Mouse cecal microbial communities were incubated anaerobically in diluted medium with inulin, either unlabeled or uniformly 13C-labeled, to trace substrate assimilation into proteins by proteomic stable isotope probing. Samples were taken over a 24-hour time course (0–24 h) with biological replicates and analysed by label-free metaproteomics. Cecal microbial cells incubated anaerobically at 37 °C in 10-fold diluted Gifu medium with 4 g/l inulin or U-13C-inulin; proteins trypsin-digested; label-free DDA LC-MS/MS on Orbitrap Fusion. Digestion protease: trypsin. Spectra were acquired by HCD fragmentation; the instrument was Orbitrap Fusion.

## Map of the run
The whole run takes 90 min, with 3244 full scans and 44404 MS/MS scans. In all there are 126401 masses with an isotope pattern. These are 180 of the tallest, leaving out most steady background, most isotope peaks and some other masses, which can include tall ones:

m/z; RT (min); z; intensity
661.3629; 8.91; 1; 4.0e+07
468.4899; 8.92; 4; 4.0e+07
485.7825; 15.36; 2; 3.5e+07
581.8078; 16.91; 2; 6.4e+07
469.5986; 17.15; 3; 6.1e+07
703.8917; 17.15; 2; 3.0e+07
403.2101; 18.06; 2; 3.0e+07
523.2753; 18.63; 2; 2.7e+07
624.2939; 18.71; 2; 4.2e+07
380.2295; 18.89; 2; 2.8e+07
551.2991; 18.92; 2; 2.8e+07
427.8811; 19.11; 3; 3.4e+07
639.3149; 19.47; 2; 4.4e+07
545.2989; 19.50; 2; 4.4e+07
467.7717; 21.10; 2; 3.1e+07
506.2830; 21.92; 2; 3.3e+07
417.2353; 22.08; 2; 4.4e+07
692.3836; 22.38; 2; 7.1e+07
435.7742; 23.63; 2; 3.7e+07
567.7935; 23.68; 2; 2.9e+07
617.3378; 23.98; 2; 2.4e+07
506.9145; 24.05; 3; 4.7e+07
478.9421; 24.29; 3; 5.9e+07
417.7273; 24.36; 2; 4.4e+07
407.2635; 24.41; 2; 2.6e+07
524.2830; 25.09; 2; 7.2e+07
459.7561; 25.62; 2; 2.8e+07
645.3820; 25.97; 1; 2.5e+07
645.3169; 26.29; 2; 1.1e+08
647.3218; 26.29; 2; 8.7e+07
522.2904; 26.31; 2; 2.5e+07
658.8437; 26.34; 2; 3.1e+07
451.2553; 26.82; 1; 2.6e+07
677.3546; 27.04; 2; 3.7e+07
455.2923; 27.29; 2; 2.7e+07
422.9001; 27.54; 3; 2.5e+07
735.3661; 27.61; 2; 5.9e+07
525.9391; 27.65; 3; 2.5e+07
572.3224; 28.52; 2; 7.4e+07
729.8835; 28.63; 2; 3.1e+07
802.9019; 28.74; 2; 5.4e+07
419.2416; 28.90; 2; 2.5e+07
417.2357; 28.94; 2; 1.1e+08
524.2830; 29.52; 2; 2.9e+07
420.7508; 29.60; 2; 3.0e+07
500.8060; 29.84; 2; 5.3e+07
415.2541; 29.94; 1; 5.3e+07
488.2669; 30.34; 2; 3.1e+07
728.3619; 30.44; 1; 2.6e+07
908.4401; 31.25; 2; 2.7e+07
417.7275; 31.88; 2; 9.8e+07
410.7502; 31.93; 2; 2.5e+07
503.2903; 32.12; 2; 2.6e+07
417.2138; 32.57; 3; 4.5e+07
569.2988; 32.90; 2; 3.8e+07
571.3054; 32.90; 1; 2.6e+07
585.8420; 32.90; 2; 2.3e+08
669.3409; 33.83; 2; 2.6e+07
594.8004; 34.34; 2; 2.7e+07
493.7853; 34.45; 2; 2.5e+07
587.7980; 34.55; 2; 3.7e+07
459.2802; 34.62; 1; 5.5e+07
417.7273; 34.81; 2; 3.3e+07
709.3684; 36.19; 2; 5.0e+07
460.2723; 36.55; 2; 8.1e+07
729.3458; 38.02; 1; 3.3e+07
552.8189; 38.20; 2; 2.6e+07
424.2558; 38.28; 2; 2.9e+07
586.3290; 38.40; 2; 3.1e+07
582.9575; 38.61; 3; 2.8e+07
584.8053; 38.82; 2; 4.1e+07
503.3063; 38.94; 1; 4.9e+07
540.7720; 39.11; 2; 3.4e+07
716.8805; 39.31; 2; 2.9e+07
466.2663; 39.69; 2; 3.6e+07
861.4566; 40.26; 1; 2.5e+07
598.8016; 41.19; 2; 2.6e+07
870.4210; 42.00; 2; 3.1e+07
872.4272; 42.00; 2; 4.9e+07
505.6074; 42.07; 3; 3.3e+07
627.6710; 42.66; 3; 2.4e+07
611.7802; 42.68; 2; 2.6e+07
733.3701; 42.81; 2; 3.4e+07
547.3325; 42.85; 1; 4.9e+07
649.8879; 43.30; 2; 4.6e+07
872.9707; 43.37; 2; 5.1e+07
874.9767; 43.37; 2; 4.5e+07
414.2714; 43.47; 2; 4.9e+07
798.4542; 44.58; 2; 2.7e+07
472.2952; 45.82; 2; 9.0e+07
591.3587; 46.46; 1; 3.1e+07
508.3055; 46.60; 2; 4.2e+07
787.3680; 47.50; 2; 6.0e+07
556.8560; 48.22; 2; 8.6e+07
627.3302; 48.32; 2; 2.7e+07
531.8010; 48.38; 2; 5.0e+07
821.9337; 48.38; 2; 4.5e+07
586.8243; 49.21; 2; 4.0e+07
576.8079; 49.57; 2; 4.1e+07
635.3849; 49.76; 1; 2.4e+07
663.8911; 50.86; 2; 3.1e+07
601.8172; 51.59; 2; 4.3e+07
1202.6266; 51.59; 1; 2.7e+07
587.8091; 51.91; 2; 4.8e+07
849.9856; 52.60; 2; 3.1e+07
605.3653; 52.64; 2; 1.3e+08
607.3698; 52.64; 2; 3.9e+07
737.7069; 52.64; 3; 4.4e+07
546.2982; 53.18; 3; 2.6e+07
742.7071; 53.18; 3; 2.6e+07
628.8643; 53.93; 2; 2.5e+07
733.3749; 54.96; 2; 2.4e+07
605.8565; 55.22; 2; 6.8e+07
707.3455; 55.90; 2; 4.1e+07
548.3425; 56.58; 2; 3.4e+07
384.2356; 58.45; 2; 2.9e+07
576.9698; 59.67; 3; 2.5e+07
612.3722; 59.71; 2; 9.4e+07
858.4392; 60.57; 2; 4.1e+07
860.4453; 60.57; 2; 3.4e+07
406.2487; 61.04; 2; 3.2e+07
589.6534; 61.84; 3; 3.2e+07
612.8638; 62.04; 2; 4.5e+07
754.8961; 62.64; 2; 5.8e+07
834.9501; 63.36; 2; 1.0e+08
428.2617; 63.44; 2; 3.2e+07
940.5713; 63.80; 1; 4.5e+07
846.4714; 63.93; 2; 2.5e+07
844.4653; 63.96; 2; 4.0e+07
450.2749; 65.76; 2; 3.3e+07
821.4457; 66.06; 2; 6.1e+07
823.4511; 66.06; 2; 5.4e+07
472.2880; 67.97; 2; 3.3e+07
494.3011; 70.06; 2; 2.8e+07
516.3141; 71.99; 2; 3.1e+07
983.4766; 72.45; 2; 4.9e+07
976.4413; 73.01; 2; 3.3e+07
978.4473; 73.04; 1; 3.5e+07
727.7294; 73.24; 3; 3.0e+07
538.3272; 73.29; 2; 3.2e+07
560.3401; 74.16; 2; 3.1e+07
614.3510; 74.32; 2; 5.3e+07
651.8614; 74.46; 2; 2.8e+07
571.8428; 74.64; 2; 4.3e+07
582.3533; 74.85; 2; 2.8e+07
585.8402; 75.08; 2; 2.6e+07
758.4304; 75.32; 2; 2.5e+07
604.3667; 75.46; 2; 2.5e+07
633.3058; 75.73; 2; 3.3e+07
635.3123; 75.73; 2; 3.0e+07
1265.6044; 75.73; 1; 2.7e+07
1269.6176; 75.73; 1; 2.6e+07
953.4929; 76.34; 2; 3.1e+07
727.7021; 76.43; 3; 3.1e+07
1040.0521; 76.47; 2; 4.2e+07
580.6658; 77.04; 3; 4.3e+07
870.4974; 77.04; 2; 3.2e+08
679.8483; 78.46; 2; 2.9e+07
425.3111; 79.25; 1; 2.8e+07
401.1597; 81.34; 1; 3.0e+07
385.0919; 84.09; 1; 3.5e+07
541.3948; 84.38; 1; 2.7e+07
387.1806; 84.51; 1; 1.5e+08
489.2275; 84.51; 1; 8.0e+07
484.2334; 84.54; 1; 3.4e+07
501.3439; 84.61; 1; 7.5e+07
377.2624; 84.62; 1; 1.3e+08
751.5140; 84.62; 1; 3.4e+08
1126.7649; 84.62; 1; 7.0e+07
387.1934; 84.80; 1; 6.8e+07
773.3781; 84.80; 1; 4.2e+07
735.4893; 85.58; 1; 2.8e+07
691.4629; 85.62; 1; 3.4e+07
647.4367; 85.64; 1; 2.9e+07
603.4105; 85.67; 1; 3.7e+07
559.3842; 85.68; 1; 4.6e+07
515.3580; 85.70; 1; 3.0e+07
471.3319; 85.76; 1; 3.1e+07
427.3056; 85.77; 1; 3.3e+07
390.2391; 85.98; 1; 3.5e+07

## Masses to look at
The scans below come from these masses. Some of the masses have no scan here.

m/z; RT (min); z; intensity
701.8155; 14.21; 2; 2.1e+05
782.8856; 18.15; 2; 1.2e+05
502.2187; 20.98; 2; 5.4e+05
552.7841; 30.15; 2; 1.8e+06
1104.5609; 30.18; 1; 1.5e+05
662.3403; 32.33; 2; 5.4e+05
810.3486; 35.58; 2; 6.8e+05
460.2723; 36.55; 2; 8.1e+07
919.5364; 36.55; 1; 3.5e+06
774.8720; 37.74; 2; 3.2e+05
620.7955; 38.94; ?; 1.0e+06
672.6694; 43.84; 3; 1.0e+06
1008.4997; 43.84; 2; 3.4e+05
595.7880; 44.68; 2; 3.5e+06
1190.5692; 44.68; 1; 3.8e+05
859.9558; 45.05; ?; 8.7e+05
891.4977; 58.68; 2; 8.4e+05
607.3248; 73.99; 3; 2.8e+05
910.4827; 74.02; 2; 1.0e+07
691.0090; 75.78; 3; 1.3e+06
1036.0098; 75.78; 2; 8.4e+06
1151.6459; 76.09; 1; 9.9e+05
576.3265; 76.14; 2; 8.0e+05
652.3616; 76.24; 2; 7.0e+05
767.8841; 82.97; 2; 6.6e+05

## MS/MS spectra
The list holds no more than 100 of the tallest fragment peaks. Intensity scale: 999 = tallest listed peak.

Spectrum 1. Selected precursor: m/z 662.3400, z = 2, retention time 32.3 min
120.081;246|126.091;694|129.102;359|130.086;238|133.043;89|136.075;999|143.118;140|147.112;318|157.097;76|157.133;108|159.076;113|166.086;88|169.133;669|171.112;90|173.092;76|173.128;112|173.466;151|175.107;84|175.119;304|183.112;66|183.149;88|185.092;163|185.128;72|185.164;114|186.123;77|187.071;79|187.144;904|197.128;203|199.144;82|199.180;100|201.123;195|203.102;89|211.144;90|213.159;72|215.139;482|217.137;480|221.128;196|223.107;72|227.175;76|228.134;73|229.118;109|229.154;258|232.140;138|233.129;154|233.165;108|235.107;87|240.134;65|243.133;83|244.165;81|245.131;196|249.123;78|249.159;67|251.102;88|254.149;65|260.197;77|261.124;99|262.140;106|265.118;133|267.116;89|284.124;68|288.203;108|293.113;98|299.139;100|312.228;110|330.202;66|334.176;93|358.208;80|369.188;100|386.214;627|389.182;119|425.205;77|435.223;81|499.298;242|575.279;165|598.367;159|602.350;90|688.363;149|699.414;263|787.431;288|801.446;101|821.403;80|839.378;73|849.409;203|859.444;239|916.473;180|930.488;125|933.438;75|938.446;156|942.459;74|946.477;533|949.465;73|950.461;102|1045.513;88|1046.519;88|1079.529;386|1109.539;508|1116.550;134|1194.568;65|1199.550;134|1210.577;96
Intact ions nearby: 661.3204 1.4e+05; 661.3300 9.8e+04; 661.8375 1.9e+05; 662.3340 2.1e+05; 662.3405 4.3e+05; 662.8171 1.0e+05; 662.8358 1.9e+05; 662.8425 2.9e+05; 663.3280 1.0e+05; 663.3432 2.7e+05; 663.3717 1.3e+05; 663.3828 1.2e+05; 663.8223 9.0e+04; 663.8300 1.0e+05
Annotation:
* 175.119 = y1 +R
* 386.214 = y3 +PN
* 499.298 = y4 +I
* 598.367 = y5 +V
* 699.414 = y6 +T
* 859.444 = y7 +C[Carbamidomethyl]
* 946.477 = y8 +S
* 1109.539 = y9 +Y
* 215.139 = b2 +TL
* 369.188 = y3-17
* 197.128 = b2-18
* 187.144 = a2
* 133.043 = Imm-C(cam)
* 136.075 = Imm-Y
Candidates: {"TLYSC[Carbamidomethyl]TVIPNR": "almost certain"}

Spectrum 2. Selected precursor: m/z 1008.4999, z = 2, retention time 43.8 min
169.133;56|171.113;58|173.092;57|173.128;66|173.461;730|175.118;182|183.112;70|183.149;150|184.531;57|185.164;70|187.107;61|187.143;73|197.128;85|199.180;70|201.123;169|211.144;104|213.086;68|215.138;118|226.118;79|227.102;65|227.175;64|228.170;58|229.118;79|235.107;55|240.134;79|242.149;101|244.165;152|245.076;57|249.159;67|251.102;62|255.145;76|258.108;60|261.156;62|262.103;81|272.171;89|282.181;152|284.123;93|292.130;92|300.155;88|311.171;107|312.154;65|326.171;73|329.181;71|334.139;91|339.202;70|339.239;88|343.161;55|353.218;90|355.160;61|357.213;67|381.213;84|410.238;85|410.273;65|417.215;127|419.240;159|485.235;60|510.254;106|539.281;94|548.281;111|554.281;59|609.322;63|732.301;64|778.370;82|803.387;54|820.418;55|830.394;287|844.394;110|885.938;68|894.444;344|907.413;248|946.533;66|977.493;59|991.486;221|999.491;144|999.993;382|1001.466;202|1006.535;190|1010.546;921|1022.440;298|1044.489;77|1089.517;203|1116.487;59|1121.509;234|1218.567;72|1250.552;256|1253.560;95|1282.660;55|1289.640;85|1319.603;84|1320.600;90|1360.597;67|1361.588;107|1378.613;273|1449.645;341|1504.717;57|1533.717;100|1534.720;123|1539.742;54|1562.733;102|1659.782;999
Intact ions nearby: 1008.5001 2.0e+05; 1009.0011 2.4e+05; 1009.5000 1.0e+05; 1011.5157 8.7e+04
Annotation:
* 175.118 = y1 +R
* 272.171 = y2 +P
* 419.240 = y3 +F
* 548.281 = y4 +E
* 778.370 = y6 +TE
* 907.413 = y7 +E
* 1022.440 = y8 +D
* 1121.509 = y9 +V
* 1250.552 = y10 +E
* 1378.613 = y11 +Q
* 1449.645 = y12 +A
* 1562.733 = y13 +L
* 1659.782 = y14 +P
* 830.394 = y14(2+)
* 894.444 = y15(2+) +K
* 229.118 = b2 +EV
* 357.213 = b3 +K
* 255.145 = y2-17
* 1360.597 = y11-18
* 1361.588 = y11-17
* 885.938 = y15-17(2+)
* 339.202 = b3-18
* 201.123 = a2
* 999.491 = parent-18(2+)
* 999.993 = parent-17(2+)
* 282.181 = internal PLA
* 339.239 = internal KPL
* 410.238 = internal PLAQ
* 410.273 = internal KPLA
* 539.281 = internal PLAQE
Candidates: {"EVKPLAQEVDETEEFPR": "almost certain"}

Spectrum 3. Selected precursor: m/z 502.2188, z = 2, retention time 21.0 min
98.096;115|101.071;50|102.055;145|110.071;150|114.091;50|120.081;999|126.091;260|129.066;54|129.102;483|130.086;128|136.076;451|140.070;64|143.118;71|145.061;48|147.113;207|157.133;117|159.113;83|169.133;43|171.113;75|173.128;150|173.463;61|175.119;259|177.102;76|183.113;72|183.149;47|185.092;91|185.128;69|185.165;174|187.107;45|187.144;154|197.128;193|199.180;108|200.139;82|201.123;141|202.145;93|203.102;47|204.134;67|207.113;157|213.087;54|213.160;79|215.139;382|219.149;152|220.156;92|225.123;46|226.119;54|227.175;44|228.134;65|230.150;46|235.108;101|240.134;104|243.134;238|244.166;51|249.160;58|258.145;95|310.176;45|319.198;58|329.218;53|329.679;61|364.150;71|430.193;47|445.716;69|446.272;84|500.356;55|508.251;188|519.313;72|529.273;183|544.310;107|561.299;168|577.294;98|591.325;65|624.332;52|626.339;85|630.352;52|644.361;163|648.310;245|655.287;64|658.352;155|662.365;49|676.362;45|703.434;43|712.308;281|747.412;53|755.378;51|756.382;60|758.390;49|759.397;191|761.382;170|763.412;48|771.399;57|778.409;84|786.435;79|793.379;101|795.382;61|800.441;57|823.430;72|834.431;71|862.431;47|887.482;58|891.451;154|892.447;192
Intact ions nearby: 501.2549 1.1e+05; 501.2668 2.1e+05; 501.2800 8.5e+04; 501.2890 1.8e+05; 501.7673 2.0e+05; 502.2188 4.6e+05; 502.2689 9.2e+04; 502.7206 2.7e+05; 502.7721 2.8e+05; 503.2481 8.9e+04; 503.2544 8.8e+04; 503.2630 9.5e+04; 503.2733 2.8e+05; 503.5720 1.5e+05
Annotation:
* 175.119 = y1 +R
* 508.251 = y4 +GFE
* 655.287 = y5 +M[Oxidation]
* 712.308 = y6 +G
* 430.193 = y7(2+) +F
* 145.061 = b2 +SG
* 648.310 = y6-64
* 795.382 = y7-64
* 102.055 = Imm-E
* 120.081 = Imm-F
Candidates: {"SGFGM[Oxidation]GFER": "more likely than not"}

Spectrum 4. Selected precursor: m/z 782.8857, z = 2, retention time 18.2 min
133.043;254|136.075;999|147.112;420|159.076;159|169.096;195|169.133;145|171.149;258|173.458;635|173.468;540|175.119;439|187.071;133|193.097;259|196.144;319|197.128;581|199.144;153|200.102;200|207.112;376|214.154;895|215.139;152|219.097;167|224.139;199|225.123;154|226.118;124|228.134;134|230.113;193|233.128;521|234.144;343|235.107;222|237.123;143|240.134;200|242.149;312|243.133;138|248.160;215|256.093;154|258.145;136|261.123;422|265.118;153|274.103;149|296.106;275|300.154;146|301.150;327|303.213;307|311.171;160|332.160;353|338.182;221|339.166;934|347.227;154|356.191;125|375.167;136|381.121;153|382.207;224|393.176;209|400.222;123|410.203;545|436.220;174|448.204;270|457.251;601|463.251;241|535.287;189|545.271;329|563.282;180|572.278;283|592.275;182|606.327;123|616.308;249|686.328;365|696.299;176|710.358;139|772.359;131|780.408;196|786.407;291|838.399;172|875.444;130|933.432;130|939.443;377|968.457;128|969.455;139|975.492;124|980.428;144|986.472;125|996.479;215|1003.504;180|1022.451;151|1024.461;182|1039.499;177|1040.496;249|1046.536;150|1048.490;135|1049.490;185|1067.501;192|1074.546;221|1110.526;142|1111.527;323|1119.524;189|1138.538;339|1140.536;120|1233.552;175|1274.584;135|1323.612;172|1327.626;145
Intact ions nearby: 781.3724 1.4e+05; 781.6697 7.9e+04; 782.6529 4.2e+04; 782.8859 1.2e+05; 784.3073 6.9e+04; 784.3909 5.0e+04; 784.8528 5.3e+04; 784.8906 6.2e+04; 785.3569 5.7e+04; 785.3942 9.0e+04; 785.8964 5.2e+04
Annotation:
* 147.112 = y1 +K
* 234.144 = y2 +S
* 347.227 = y3 +L
* 838.399 = y7
* 939.443 = y8 +T
* 1067.501 = y9 +Q
* 1138.538 = y10 +A
* 1323.612 = y12 +NA
* 242.149 = b2 +QI
* 356.191 = b3 +N
* 875.444 = y8-64
* 1003.504 = y9-64
* 1049.490 = y9-18
* 1074.546 = y10-64
* 224.139 = b2-18
* 225.123 = b2-17
* 338.182 = b3-18
* 339.166 = b3-17
* 410.203 = b4-17
* 214.154 = a2
* 301.150 = internal AQT
Candidates: {"QINAAQTEM[Oxidation]NTLSK": "almost certain"}

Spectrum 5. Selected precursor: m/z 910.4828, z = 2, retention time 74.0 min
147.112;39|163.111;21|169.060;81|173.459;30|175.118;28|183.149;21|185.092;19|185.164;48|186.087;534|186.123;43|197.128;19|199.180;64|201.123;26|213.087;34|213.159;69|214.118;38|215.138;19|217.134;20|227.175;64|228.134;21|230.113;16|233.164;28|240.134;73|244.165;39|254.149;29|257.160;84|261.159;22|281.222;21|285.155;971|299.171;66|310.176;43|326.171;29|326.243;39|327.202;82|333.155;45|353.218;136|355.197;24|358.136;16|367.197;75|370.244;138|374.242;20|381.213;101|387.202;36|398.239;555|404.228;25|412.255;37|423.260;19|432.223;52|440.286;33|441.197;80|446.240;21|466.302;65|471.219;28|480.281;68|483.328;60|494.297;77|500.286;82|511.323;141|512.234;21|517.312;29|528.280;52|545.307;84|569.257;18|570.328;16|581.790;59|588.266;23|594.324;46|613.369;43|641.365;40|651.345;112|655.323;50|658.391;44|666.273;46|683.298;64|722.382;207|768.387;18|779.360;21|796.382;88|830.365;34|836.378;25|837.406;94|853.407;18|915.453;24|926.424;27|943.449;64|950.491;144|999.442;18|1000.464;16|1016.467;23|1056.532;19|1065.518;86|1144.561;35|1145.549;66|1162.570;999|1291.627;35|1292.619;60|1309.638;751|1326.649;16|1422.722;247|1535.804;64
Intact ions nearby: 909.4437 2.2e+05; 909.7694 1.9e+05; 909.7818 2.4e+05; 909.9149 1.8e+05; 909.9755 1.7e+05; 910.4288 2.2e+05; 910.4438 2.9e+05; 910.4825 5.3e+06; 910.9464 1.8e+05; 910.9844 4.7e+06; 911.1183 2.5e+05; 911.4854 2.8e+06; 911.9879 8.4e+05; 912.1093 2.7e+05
Annotation:
* 147.112 = y1 +K
* 310.176 = y2 +Y
* 367.197 = y3 +G
* 480.281 = y4 +I
* 594.324 = y5 +N
* 651.345 = y6 +G
* 722.382 = y7 +A
* 837.406 = y8 +D
* 950.491 = y9 +L
* 1065.518 = y10 +D
* 1162.570 = y11 +P
* 581.790 = y11(2+)
* 1309.638 = y12 +F
* 655.323 = y12(2+)
* 1422.722 = y13 +I
* 1535.804 = y14 +L
* 186.087 = b2 +AN
* 285.155 = b3 +V
* 398.239 = b4 +L
* 511.323 = b5 +I
* 658.391 = b6 +F
* 1144.561 = y11-18
* 1145.549 = y11-17
* 1291.627 = y12-18
* 1292.619 = y12-17
* 169.060 = b2-17
* 381.213 = b4-17
* 494.297 = b5-17
* 641.365 = b6-17
* 257.160 = a3
* 370.244 = a4
* 483.328 = a5
* 185.092 = internal PD-28
* 185.164 = internal VL-28
* 186.123 = internal NV-28
* 199.180 = internal LI-28
* 213.087 = internal PD
* 213.159 = internal VL
* 214.118 = internal NV
* 227.175 = internal LI
* 228.134 = internal NI
* 233.164 = internal IF-28
* 261.159 = internal IF
* 326.171 = internal PDL
* 326.243 = internal VLI
* 327.202 = internal NVL
* 358.136 = internal DAGN
* 374.242 = internal LIF
* 440.286 = internal NVLI
* 441.197 = internal PDLD
* 512.234 = internal PDLDA
* 569.257 = internal PDLDAG
Candidates: {"ANVLIFPDLDAGNIGYK": "almost certain"}

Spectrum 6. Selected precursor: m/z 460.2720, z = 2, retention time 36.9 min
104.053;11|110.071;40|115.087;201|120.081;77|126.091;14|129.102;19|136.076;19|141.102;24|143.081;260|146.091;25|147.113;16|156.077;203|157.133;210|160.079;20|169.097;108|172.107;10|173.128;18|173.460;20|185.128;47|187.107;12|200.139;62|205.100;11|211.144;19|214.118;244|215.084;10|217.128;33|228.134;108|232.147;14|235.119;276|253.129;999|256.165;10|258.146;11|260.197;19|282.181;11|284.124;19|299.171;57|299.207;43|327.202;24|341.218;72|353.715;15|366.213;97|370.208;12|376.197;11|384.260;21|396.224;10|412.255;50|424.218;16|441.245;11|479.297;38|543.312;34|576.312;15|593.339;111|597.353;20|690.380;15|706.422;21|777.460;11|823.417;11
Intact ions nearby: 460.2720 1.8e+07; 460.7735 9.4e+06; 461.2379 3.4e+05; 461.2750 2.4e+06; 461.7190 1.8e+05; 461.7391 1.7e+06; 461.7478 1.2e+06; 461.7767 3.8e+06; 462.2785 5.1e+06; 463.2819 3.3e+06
Annotation:
* 156.077 = y1 +H
* 253.129 = y2 +P
* 366.213 = y3 +I
* 479.297 = y4 +I
* 593.339 = y5 +N
* 706.422 = y6 +I
* 353.715 = y6(2+)
* 777.460 = y7 +A
* 143.081 = b2 +AA
* 214.118 = b3 +A
* 327.202 = b4 +I
* 441.245 = b5 +N
* 235.119 = y2-18
* 576.312 = y5-17
* 424.218 = b5-17
* 115.087 = a2
* 299.207 = a4
* 157.133 = internal AI-28
* 185.128 = internal AI
* 200.139 = internal IN-28
* 211.144 = internal IP
* 228.134 = internal IN
* 256.165 = internal AAI
* 299.171 = internal AIN
* 341.218 = internal INI
* 370.208 = internal AAIN
* 412.255 = internal AINI
* 110.071 = Imm-H
Candidates: {"AAAINIIPH": "almost certain"}

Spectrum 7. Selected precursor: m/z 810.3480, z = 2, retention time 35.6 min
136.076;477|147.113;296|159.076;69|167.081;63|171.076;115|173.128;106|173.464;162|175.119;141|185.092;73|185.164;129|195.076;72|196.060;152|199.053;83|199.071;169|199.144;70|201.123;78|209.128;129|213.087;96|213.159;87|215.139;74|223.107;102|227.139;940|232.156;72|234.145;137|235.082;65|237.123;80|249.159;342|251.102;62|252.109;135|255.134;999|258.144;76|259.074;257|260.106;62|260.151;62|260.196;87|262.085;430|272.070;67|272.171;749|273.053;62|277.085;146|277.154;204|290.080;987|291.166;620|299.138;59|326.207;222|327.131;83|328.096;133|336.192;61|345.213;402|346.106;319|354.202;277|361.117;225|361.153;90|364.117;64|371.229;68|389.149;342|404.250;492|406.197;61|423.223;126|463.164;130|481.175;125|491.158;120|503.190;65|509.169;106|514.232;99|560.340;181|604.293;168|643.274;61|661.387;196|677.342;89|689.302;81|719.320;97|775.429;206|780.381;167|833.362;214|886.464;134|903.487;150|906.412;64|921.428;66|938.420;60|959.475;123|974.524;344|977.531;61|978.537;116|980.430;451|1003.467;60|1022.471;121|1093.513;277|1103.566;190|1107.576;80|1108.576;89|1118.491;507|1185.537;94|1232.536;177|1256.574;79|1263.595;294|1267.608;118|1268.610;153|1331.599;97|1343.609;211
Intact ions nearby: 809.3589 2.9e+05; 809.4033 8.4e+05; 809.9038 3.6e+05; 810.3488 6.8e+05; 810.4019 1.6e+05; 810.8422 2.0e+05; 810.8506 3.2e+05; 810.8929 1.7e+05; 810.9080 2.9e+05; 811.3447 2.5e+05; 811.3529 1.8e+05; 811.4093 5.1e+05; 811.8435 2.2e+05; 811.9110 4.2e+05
Annotation:
* 147.113 = y1 +K
* 345.213 = y3 +PT
* 604.293 = y6 +GSD
* 719.320 = y7 +D
* 833.362 = y8 +N
* 980.430 = y9 +F
* 1093.513 = y10 +L
* 1256.574 = y11 +Y
* 1343.609 = y12 +S
* 277.085 = b2 +EM[Oxidation]
* 364.117 = b3 +S
* 213.087 = b2-64
* 259.074 = b2-18
* 346.106 = b3-18
* 509.169 = b4-18
* 136.076 = Imm-Y
Candidates: {"EM[Oxidation]SYLFNDGSDPTK": "almost certain"}

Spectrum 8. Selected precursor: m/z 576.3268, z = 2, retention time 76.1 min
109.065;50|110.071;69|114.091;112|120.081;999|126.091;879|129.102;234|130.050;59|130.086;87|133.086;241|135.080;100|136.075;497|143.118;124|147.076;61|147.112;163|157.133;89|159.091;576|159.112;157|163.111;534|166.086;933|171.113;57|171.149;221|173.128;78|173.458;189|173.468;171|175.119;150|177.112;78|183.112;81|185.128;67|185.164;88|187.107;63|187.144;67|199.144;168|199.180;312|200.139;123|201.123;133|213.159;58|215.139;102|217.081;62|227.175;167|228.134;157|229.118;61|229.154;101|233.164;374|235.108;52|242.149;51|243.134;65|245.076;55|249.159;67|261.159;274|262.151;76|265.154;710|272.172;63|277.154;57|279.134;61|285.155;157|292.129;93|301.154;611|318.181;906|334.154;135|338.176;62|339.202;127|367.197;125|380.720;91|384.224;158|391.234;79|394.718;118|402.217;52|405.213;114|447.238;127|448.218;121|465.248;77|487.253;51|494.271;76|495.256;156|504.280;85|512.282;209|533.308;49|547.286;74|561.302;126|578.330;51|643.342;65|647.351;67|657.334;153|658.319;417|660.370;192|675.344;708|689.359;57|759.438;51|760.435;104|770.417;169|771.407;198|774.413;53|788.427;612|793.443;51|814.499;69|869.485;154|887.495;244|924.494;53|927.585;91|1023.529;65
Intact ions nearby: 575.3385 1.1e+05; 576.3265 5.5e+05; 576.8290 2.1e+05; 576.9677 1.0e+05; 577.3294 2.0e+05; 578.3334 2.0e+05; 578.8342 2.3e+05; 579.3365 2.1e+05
Annotation:
* 166.086 = y1 +F
* 265.154 = y2 +V
* 228.134 = b2 +QV
* 285.155 = b3 +G
* 384.224 = b4 +V
* 512.282 = b5 +Q
* 675.344 = b6 +Y
* 788.427 = b7 +I
* 887.495 = b8 +V
* 367.197 = b4-17
* 494.271 = b5-18
* 495.256 = b5-17
* 657.334 = b6-18
* 658.319 = b6-17
* 770.417 = b7-18
* 771.407 = b7-17
* 869.485 = b8-18
* 200.139 = a2
* 647.351 = a6
* 760.435 = a7
* 405.213 = internal QYI
* 448.218 = internal GVQY
* 504.280 = internal VQYI
* 120.081 = Imm-F
* 136.075 = Imm-Y
Candidates: {"QVGVQYIVVF": "almost certain"}

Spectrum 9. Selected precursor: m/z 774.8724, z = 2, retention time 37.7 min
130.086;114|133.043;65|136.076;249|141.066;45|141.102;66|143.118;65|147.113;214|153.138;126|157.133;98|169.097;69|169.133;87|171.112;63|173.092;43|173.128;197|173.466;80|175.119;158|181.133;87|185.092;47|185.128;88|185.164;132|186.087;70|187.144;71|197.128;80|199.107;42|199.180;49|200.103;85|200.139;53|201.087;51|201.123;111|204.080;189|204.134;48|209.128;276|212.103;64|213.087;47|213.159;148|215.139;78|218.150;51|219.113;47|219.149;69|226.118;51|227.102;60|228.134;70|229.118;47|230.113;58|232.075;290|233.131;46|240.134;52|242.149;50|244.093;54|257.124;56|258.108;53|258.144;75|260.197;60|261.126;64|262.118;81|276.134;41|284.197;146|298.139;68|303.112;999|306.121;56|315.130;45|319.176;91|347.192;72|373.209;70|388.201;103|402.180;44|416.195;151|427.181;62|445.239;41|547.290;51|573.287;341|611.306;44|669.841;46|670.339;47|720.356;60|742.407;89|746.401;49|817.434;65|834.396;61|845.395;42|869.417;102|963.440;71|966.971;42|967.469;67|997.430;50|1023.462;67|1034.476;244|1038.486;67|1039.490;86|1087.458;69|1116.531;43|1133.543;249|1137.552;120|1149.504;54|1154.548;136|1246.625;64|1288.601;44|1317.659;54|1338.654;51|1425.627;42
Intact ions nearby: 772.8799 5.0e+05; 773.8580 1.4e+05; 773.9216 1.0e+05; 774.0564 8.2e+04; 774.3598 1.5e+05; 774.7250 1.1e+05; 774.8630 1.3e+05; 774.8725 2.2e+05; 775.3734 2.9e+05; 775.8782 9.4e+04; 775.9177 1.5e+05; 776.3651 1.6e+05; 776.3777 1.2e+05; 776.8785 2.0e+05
Annotation:
* 147.113 = y1 +K
* 347.192 = y3 +AE
* 573.287 = y5 +PE
* 720.356 = y6 +F
* 834.396 = y7 +N
* 963.440 = y8 +E
* 1034.476 = y9 +A
* 1133.543 = y10 +V
* 1246.625 = y11 +I
* 1317.659 = y12 +A
* 232.075 = b2 +C[Carbamidomethyl]A
* 303.112 = b3 +A
* 416.195 = b4 +I
* 130.086 = y1-17
* 258.144 = y2-18
* 133.043 = a1
* 204.080 = a2
* 388.201 = a4
* 284.197 = internal AIV
* 298.139 = internal PEA
* 315.130 = internal AEN
* 427.181 = internal PEAE
Candidates: {"C[Carbamidomethyl]AAIVAENFPEAEK": "almost certain"}

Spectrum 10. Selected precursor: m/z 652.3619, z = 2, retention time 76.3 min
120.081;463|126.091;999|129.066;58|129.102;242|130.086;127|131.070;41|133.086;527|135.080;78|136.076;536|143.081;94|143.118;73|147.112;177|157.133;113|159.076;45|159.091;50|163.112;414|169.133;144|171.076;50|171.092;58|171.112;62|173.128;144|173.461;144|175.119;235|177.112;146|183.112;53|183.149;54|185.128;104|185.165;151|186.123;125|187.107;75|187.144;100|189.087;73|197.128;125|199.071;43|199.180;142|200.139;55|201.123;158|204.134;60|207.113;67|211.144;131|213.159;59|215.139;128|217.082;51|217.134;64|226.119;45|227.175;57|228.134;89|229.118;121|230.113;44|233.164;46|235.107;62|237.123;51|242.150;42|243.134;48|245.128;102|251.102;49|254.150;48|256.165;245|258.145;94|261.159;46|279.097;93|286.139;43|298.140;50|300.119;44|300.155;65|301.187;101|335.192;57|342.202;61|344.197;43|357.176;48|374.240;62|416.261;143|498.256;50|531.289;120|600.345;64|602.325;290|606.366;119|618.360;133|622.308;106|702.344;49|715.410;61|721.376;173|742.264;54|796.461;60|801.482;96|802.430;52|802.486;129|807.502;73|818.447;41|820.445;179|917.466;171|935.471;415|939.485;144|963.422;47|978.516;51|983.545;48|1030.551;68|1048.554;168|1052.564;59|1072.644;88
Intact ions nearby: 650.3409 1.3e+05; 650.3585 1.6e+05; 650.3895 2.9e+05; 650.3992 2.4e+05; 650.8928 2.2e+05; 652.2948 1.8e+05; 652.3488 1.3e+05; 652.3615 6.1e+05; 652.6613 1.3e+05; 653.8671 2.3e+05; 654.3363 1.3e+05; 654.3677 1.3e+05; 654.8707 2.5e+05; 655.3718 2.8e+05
Annotation:
* 175.119 = y1 +R
* 622.308 = y4 +NFW
* 721.376 = y5 +V
* 820.445 = y6 +V
* 935.471 = y7 +D
* 1048.554 = y8 +I
* 143.081 = b2 +AA
* 256.165 = b3 +L
* 796.461 = b8
* 917.466 = y7-18
* 1030.551 = y8-18
* 342.202 = internal LID
* 120.081 = Imm-F
* 159.091 = Imm-W
Candidates: {"AALIDVVNFWR": "almost certain"}

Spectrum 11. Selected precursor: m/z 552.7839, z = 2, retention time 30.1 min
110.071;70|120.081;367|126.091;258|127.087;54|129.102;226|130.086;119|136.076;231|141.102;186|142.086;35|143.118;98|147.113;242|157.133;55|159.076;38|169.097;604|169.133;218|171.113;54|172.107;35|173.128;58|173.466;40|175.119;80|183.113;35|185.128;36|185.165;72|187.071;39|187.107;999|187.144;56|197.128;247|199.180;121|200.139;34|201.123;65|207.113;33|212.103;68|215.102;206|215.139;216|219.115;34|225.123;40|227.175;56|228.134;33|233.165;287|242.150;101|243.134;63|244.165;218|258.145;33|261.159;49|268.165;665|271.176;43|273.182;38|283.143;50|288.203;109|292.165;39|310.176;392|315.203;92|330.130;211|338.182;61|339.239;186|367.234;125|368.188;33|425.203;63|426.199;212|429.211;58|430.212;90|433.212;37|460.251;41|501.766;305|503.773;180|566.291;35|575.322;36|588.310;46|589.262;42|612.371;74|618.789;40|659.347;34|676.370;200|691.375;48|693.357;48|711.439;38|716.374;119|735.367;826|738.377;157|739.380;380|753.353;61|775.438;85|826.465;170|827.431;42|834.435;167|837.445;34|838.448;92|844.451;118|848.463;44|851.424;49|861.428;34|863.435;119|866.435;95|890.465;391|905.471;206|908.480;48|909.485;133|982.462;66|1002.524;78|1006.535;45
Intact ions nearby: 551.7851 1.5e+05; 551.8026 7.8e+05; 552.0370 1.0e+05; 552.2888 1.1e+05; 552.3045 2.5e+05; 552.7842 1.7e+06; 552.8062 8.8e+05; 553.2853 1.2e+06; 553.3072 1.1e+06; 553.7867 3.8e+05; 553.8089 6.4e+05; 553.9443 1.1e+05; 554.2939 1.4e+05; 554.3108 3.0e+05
Annotation:
* 147.113 = y1 +K
* 244.165 = y2 +P
* 315.203 = y3 +A
* 575.322 = y5 +M[Oxidation]I
* 676.370 = y6 +T
* 775.438 = y7 +V
* 890.465 = y8 +D
* 215.102 = b2 +DV
* 330.130 = b3 +D
* 129.102 = y1-18
* 130.086 = y1-17
* 612.371 = y6-64
* 659.347 = y6-17
* 711.439 = y7-64
* 826.465 = y8-64
* 187.107 = a2
* 433.212 = internal TM[Oxidation]IA
Candidates: {"DVDVTM[Oxidation]IAPK": "almost certain"}
Likely co-fragmented peptide: VPAVPNVDYK, charge 2, m/z 551.30; its peaks: b2 197.128, b3 268.165, y2 310.176, b4 367.234, y3 425.203, y6 735.367, y7 834.435, y8 905.471, y9 1002.524

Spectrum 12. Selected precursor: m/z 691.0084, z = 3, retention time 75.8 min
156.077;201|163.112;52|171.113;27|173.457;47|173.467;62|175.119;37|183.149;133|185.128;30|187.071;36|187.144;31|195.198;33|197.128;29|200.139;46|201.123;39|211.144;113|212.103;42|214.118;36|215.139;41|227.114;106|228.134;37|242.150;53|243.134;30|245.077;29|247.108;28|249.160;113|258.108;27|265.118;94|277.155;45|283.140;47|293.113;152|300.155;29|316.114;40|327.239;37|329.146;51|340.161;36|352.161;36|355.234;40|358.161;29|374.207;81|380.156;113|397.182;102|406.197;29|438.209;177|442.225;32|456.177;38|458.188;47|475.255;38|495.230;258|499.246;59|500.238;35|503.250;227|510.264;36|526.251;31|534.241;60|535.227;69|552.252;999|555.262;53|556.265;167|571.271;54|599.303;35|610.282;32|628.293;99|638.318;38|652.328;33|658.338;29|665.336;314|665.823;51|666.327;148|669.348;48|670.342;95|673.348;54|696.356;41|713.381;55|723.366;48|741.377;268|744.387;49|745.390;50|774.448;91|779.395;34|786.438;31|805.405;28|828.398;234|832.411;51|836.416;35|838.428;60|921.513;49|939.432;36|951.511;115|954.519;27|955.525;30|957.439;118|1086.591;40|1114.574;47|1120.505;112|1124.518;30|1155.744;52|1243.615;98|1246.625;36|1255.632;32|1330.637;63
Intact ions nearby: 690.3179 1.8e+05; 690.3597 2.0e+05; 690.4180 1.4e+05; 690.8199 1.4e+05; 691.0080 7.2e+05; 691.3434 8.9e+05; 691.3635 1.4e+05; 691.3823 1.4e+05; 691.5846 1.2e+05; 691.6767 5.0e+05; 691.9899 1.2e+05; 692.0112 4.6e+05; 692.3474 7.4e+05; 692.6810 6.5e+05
Annotation:
* 156.077 = y1 +H
* 227.114 = y2 +A
* 438.209 = y4 +PN
* 495.230 = y5 +G
* 552.252 = y6 +G
* 665.336 = y7 +L
* 828.398 = y8 +Y
* 957.439 = y9 +E
* 1120.505 = y10 +Y
* 1330.637 = y12 +PL
* 665.823 = y12(2+)
* 214.118 = b3 +AAA
* 329.146 = b4 +D
* 458.188 = b5 +E
* 571.271 = b6 +L
* 628.293 = b7 +G
* 741.377 = b8 +L
* 838.428 = b9 +P
* 951.511 = b10 +L
* 1114.574 = b11 +Y
* 1243.615 = b12 +E
* 535.227 = y6-17
* 939.432 = y9-18
* 610.282 = b7-18
* 723.366 = b8-18
* 713.381 = a8
* 171.113 = internal LG
* 183.149 = internal LP-28
* 187.071 = internal AD
* 211.144 = internal LP
* 212.103 = internal PN
* 215.139 = internal EL-28
* 228.134 = internal LGG
* 243.134 = internal EL
* 245.077 = internal DE
* 249.160 = internal LY-28
* 258.108 = internal AAD
* 265.118 = internal YE-28
* 277.155 = internal LY
* 283.140 = internal PNA
* 293.113 = internal YE
* 300.155 = internal ELG
* 316.114 = internal ADE
* 340.161 = internal GPNA
* 358.161 = internal DEL
* 374.207 = internal PLY
* 406.197 = internal LYE
* 456.177 = internal YEY
* 503.250 = internal PLYE
* 779.395 = internal PLYEYL
Candidates: {"AAADELGLPLYEYLGGPNAH": "almost certain"}

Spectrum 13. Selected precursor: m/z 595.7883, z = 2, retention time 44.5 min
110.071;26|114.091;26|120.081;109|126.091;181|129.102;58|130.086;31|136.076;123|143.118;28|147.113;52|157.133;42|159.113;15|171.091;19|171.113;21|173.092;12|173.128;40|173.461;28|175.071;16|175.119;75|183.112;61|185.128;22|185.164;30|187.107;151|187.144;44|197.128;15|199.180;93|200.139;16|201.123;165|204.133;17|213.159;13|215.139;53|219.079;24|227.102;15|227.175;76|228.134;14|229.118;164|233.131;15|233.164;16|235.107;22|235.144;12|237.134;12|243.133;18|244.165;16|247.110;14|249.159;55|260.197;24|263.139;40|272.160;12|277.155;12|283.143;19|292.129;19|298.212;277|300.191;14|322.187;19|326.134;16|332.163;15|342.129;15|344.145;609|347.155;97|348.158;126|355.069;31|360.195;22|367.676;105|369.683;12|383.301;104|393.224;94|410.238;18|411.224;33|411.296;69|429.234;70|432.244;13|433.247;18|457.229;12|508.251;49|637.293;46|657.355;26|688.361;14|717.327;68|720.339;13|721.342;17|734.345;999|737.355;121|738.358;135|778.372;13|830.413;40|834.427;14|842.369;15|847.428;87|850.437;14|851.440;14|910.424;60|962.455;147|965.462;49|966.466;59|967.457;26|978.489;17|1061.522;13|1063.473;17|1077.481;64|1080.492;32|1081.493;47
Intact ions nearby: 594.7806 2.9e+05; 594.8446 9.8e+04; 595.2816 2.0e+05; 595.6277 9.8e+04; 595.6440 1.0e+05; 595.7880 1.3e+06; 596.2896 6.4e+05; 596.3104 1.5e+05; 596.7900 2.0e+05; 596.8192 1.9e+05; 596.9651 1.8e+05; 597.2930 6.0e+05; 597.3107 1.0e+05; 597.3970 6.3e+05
Annotation:
* 175.119 = y1 +R
* 322.187 = y2 +F
* 393.224 = y3 +A
* 508.251 = y4 +D
* 637.293 = y5 +E
* 734.345 = y6 +P
* 367.676 = y6(2+)
* 847.428 = y7 +L
* 962.455 = y8 +D
* 1077.481 = y9 +D
* 229.118 = b2 +LD
* 344.145 = b3 +D
* 457.229 = b4 +L
* 326.134 = b3-18
* 201.123 = a2
* 429.234 = a4
* 227.102 = internal PE
* 342.129 = internal PED
* 120.081 = Imm-F
Candidates: {"LDDLPEDAFR": "almost certain"}

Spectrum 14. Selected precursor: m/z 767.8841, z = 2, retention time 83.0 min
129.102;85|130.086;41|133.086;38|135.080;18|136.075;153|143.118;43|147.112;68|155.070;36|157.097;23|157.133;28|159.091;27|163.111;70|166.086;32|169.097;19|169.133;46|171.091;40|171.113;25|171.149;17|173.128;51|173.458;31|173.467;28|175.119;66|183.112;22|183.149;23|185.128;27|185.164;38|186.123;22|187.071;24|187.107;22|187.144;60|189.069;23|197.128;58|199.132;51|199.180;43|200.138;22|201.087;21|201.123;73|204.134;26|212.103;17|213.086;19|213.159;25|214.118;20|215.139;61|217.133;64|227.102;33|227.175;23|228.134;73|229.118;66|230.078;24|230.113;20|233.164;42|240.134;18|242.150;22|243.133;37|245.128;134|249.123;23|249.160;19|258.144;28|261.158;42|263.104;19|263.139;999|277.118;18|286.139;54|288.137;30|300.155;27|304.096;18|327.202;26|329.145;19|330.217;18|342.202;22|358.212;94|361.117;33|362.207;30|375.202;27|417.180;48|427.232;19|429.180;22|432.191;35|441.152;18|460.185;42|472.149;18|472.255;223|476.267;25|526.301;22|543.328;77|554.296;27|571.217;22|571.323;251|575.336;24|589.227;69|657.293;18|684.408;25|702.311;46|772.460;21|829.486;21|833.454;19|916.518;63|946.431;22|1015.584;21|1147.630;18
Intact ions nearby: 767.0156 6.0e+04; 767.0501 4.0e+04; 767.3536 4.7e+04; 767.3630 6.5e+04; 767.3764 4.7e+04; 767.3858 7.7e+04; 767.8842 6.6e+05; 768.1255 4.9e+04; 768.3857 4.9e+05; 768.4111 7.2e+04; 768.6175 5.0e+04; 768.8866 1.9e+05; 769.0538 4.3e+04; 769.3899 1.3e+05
Annotation:
* 166.086 = y1 +F
* 263.139 = y2 +P
* 362.207 = y3 +V
* 833.454 = y7
* 304.096 = b3 +GDM
* 361.117 = b4 +G
* 460.185 = b5 +V
* 589.227 = b6 +E
* 702.311 = b7 +I
* 946.431 = b9 +PF
* 245.128 = y2-18
* 571.217 = b6-18
* 432.191 = a5
* 286.139 = internal GVE
* 288.137 = internal MGV
* 327.202 = internal INV
* 342.202 = internal VEI
* 358.212 = internal IPF
* 375.202 = internal FIN
* 417.180 = internal MGVE
* 472.255 = internal PFIN
* 571.323 = internal PFINV
Candidates: {"GDMGVEIPFINVPF": "almost certain"}

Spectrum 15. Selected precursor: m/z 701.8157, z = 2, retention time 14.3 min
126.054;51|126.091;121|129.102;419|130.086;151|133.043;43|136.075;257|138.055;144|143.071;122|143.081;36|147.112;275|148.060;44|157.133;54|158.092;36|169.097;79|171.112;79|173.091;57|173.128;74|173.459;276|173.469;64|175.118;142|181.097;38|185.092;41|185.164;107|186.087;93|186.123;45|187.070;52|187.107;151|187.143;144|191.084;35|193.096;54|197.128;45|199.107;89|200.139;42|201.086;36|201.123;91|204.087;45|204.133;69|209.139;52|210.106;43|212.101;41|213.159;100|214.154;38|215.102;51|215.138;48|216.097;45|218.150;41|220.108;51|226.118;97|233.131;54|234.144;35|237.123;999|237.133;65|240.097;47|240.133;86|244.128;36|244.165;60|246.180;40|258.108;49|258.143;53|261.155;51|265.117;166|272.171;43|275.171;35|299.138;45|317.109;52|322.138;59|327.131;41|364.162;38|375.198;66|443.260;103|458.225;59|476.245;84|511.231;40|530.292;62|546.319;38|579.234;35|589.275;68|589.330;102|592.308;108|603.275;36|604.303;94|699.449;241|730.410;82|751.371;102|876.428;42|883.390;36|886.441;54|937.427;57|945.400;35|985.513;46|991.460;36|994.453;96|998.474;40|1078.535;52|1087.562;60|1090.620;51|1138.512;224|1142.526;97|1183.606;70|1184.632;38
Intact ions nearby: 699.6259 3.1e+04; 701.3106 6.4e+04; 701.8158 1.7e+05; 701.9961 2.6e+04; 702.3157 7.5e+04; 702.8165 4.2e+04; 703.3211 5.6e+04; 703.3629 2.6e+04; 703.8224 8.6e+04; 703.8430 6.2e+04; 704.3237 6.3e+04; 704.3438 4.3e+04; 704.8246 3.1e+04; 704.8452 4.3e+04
Annotation:
* 147.112 = y1 +K
* 261.155 = y2 +N
* 375.198 = y3 +N
* 476.245 = y4 +T
* 604.303 = y6 +GA
* 751.371 = y7 +F
* 937.427 = y9 +GE
* 994.453 = y10 +G
* 1138.512 = y12 +GS
* 265.117 = b2 +TY
* 322.138 = b3 +G
* 129.102 = y1-18
* 130.086 = y1-17
* 244.128 = y2-17
* 237.123 = a2
* 136.075 = Imm-Y
Candidates: {"TYGSGGEFGATNNK": "almost certain"}

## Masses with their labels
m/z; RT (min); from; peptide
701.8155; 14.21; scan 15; TYGSGGEFGATNNK
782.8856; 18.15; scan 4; QINAAQTEM[Oxidation]NTLSK
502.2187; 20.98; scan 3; SGFGM[Oxidation]GFER (uncertain)
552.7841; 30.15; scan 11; DVDVTM[Oxidation]IAPK
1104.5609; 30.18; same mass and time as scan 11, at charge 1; DVDVTM[Oxidation]IAPK
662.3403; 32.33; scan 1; TLYSC[Carbamidomethyl]TVIPNR
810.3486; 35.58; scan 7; EM[Oxidation]SYLFNDGSDPTK
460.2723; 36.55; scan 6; AAAINIIPH
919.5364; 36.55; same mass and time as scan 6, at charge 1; AAAINIIPH
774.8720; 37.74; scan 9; C[Carbamidomethyl]AAIVAENFPEAEK
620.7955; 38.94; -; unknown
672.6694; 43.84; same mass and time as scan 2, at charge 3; EVKPLAQEVDETEEFPR
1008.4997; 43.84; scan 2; EVKPLAQEVDETEEFPR
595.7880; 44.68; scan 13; LDDLPEDAFR
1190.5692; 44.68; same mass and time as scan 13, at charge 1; LDDLPEDAFR
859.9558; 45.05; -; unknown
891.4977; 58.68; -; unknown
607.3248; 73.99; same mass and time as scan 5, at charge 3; ANVLIFPDLDAGNIGYK
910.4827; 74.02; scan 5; ANVLIFPDLDAGNIGYK
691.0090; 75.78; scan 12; AAADELGLPLYEYLGGPNAH
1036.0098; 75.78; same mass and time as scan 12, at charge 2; AAADELGLPLYEYLGGPNAH
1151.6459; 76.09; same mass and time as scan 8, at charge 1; QVGVQYIVVF
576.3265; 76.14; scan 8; QVGVQYIVVF
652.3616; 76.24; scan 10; AALIDVVNFWR
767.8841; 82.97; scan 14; GDMGVEIPFINVPF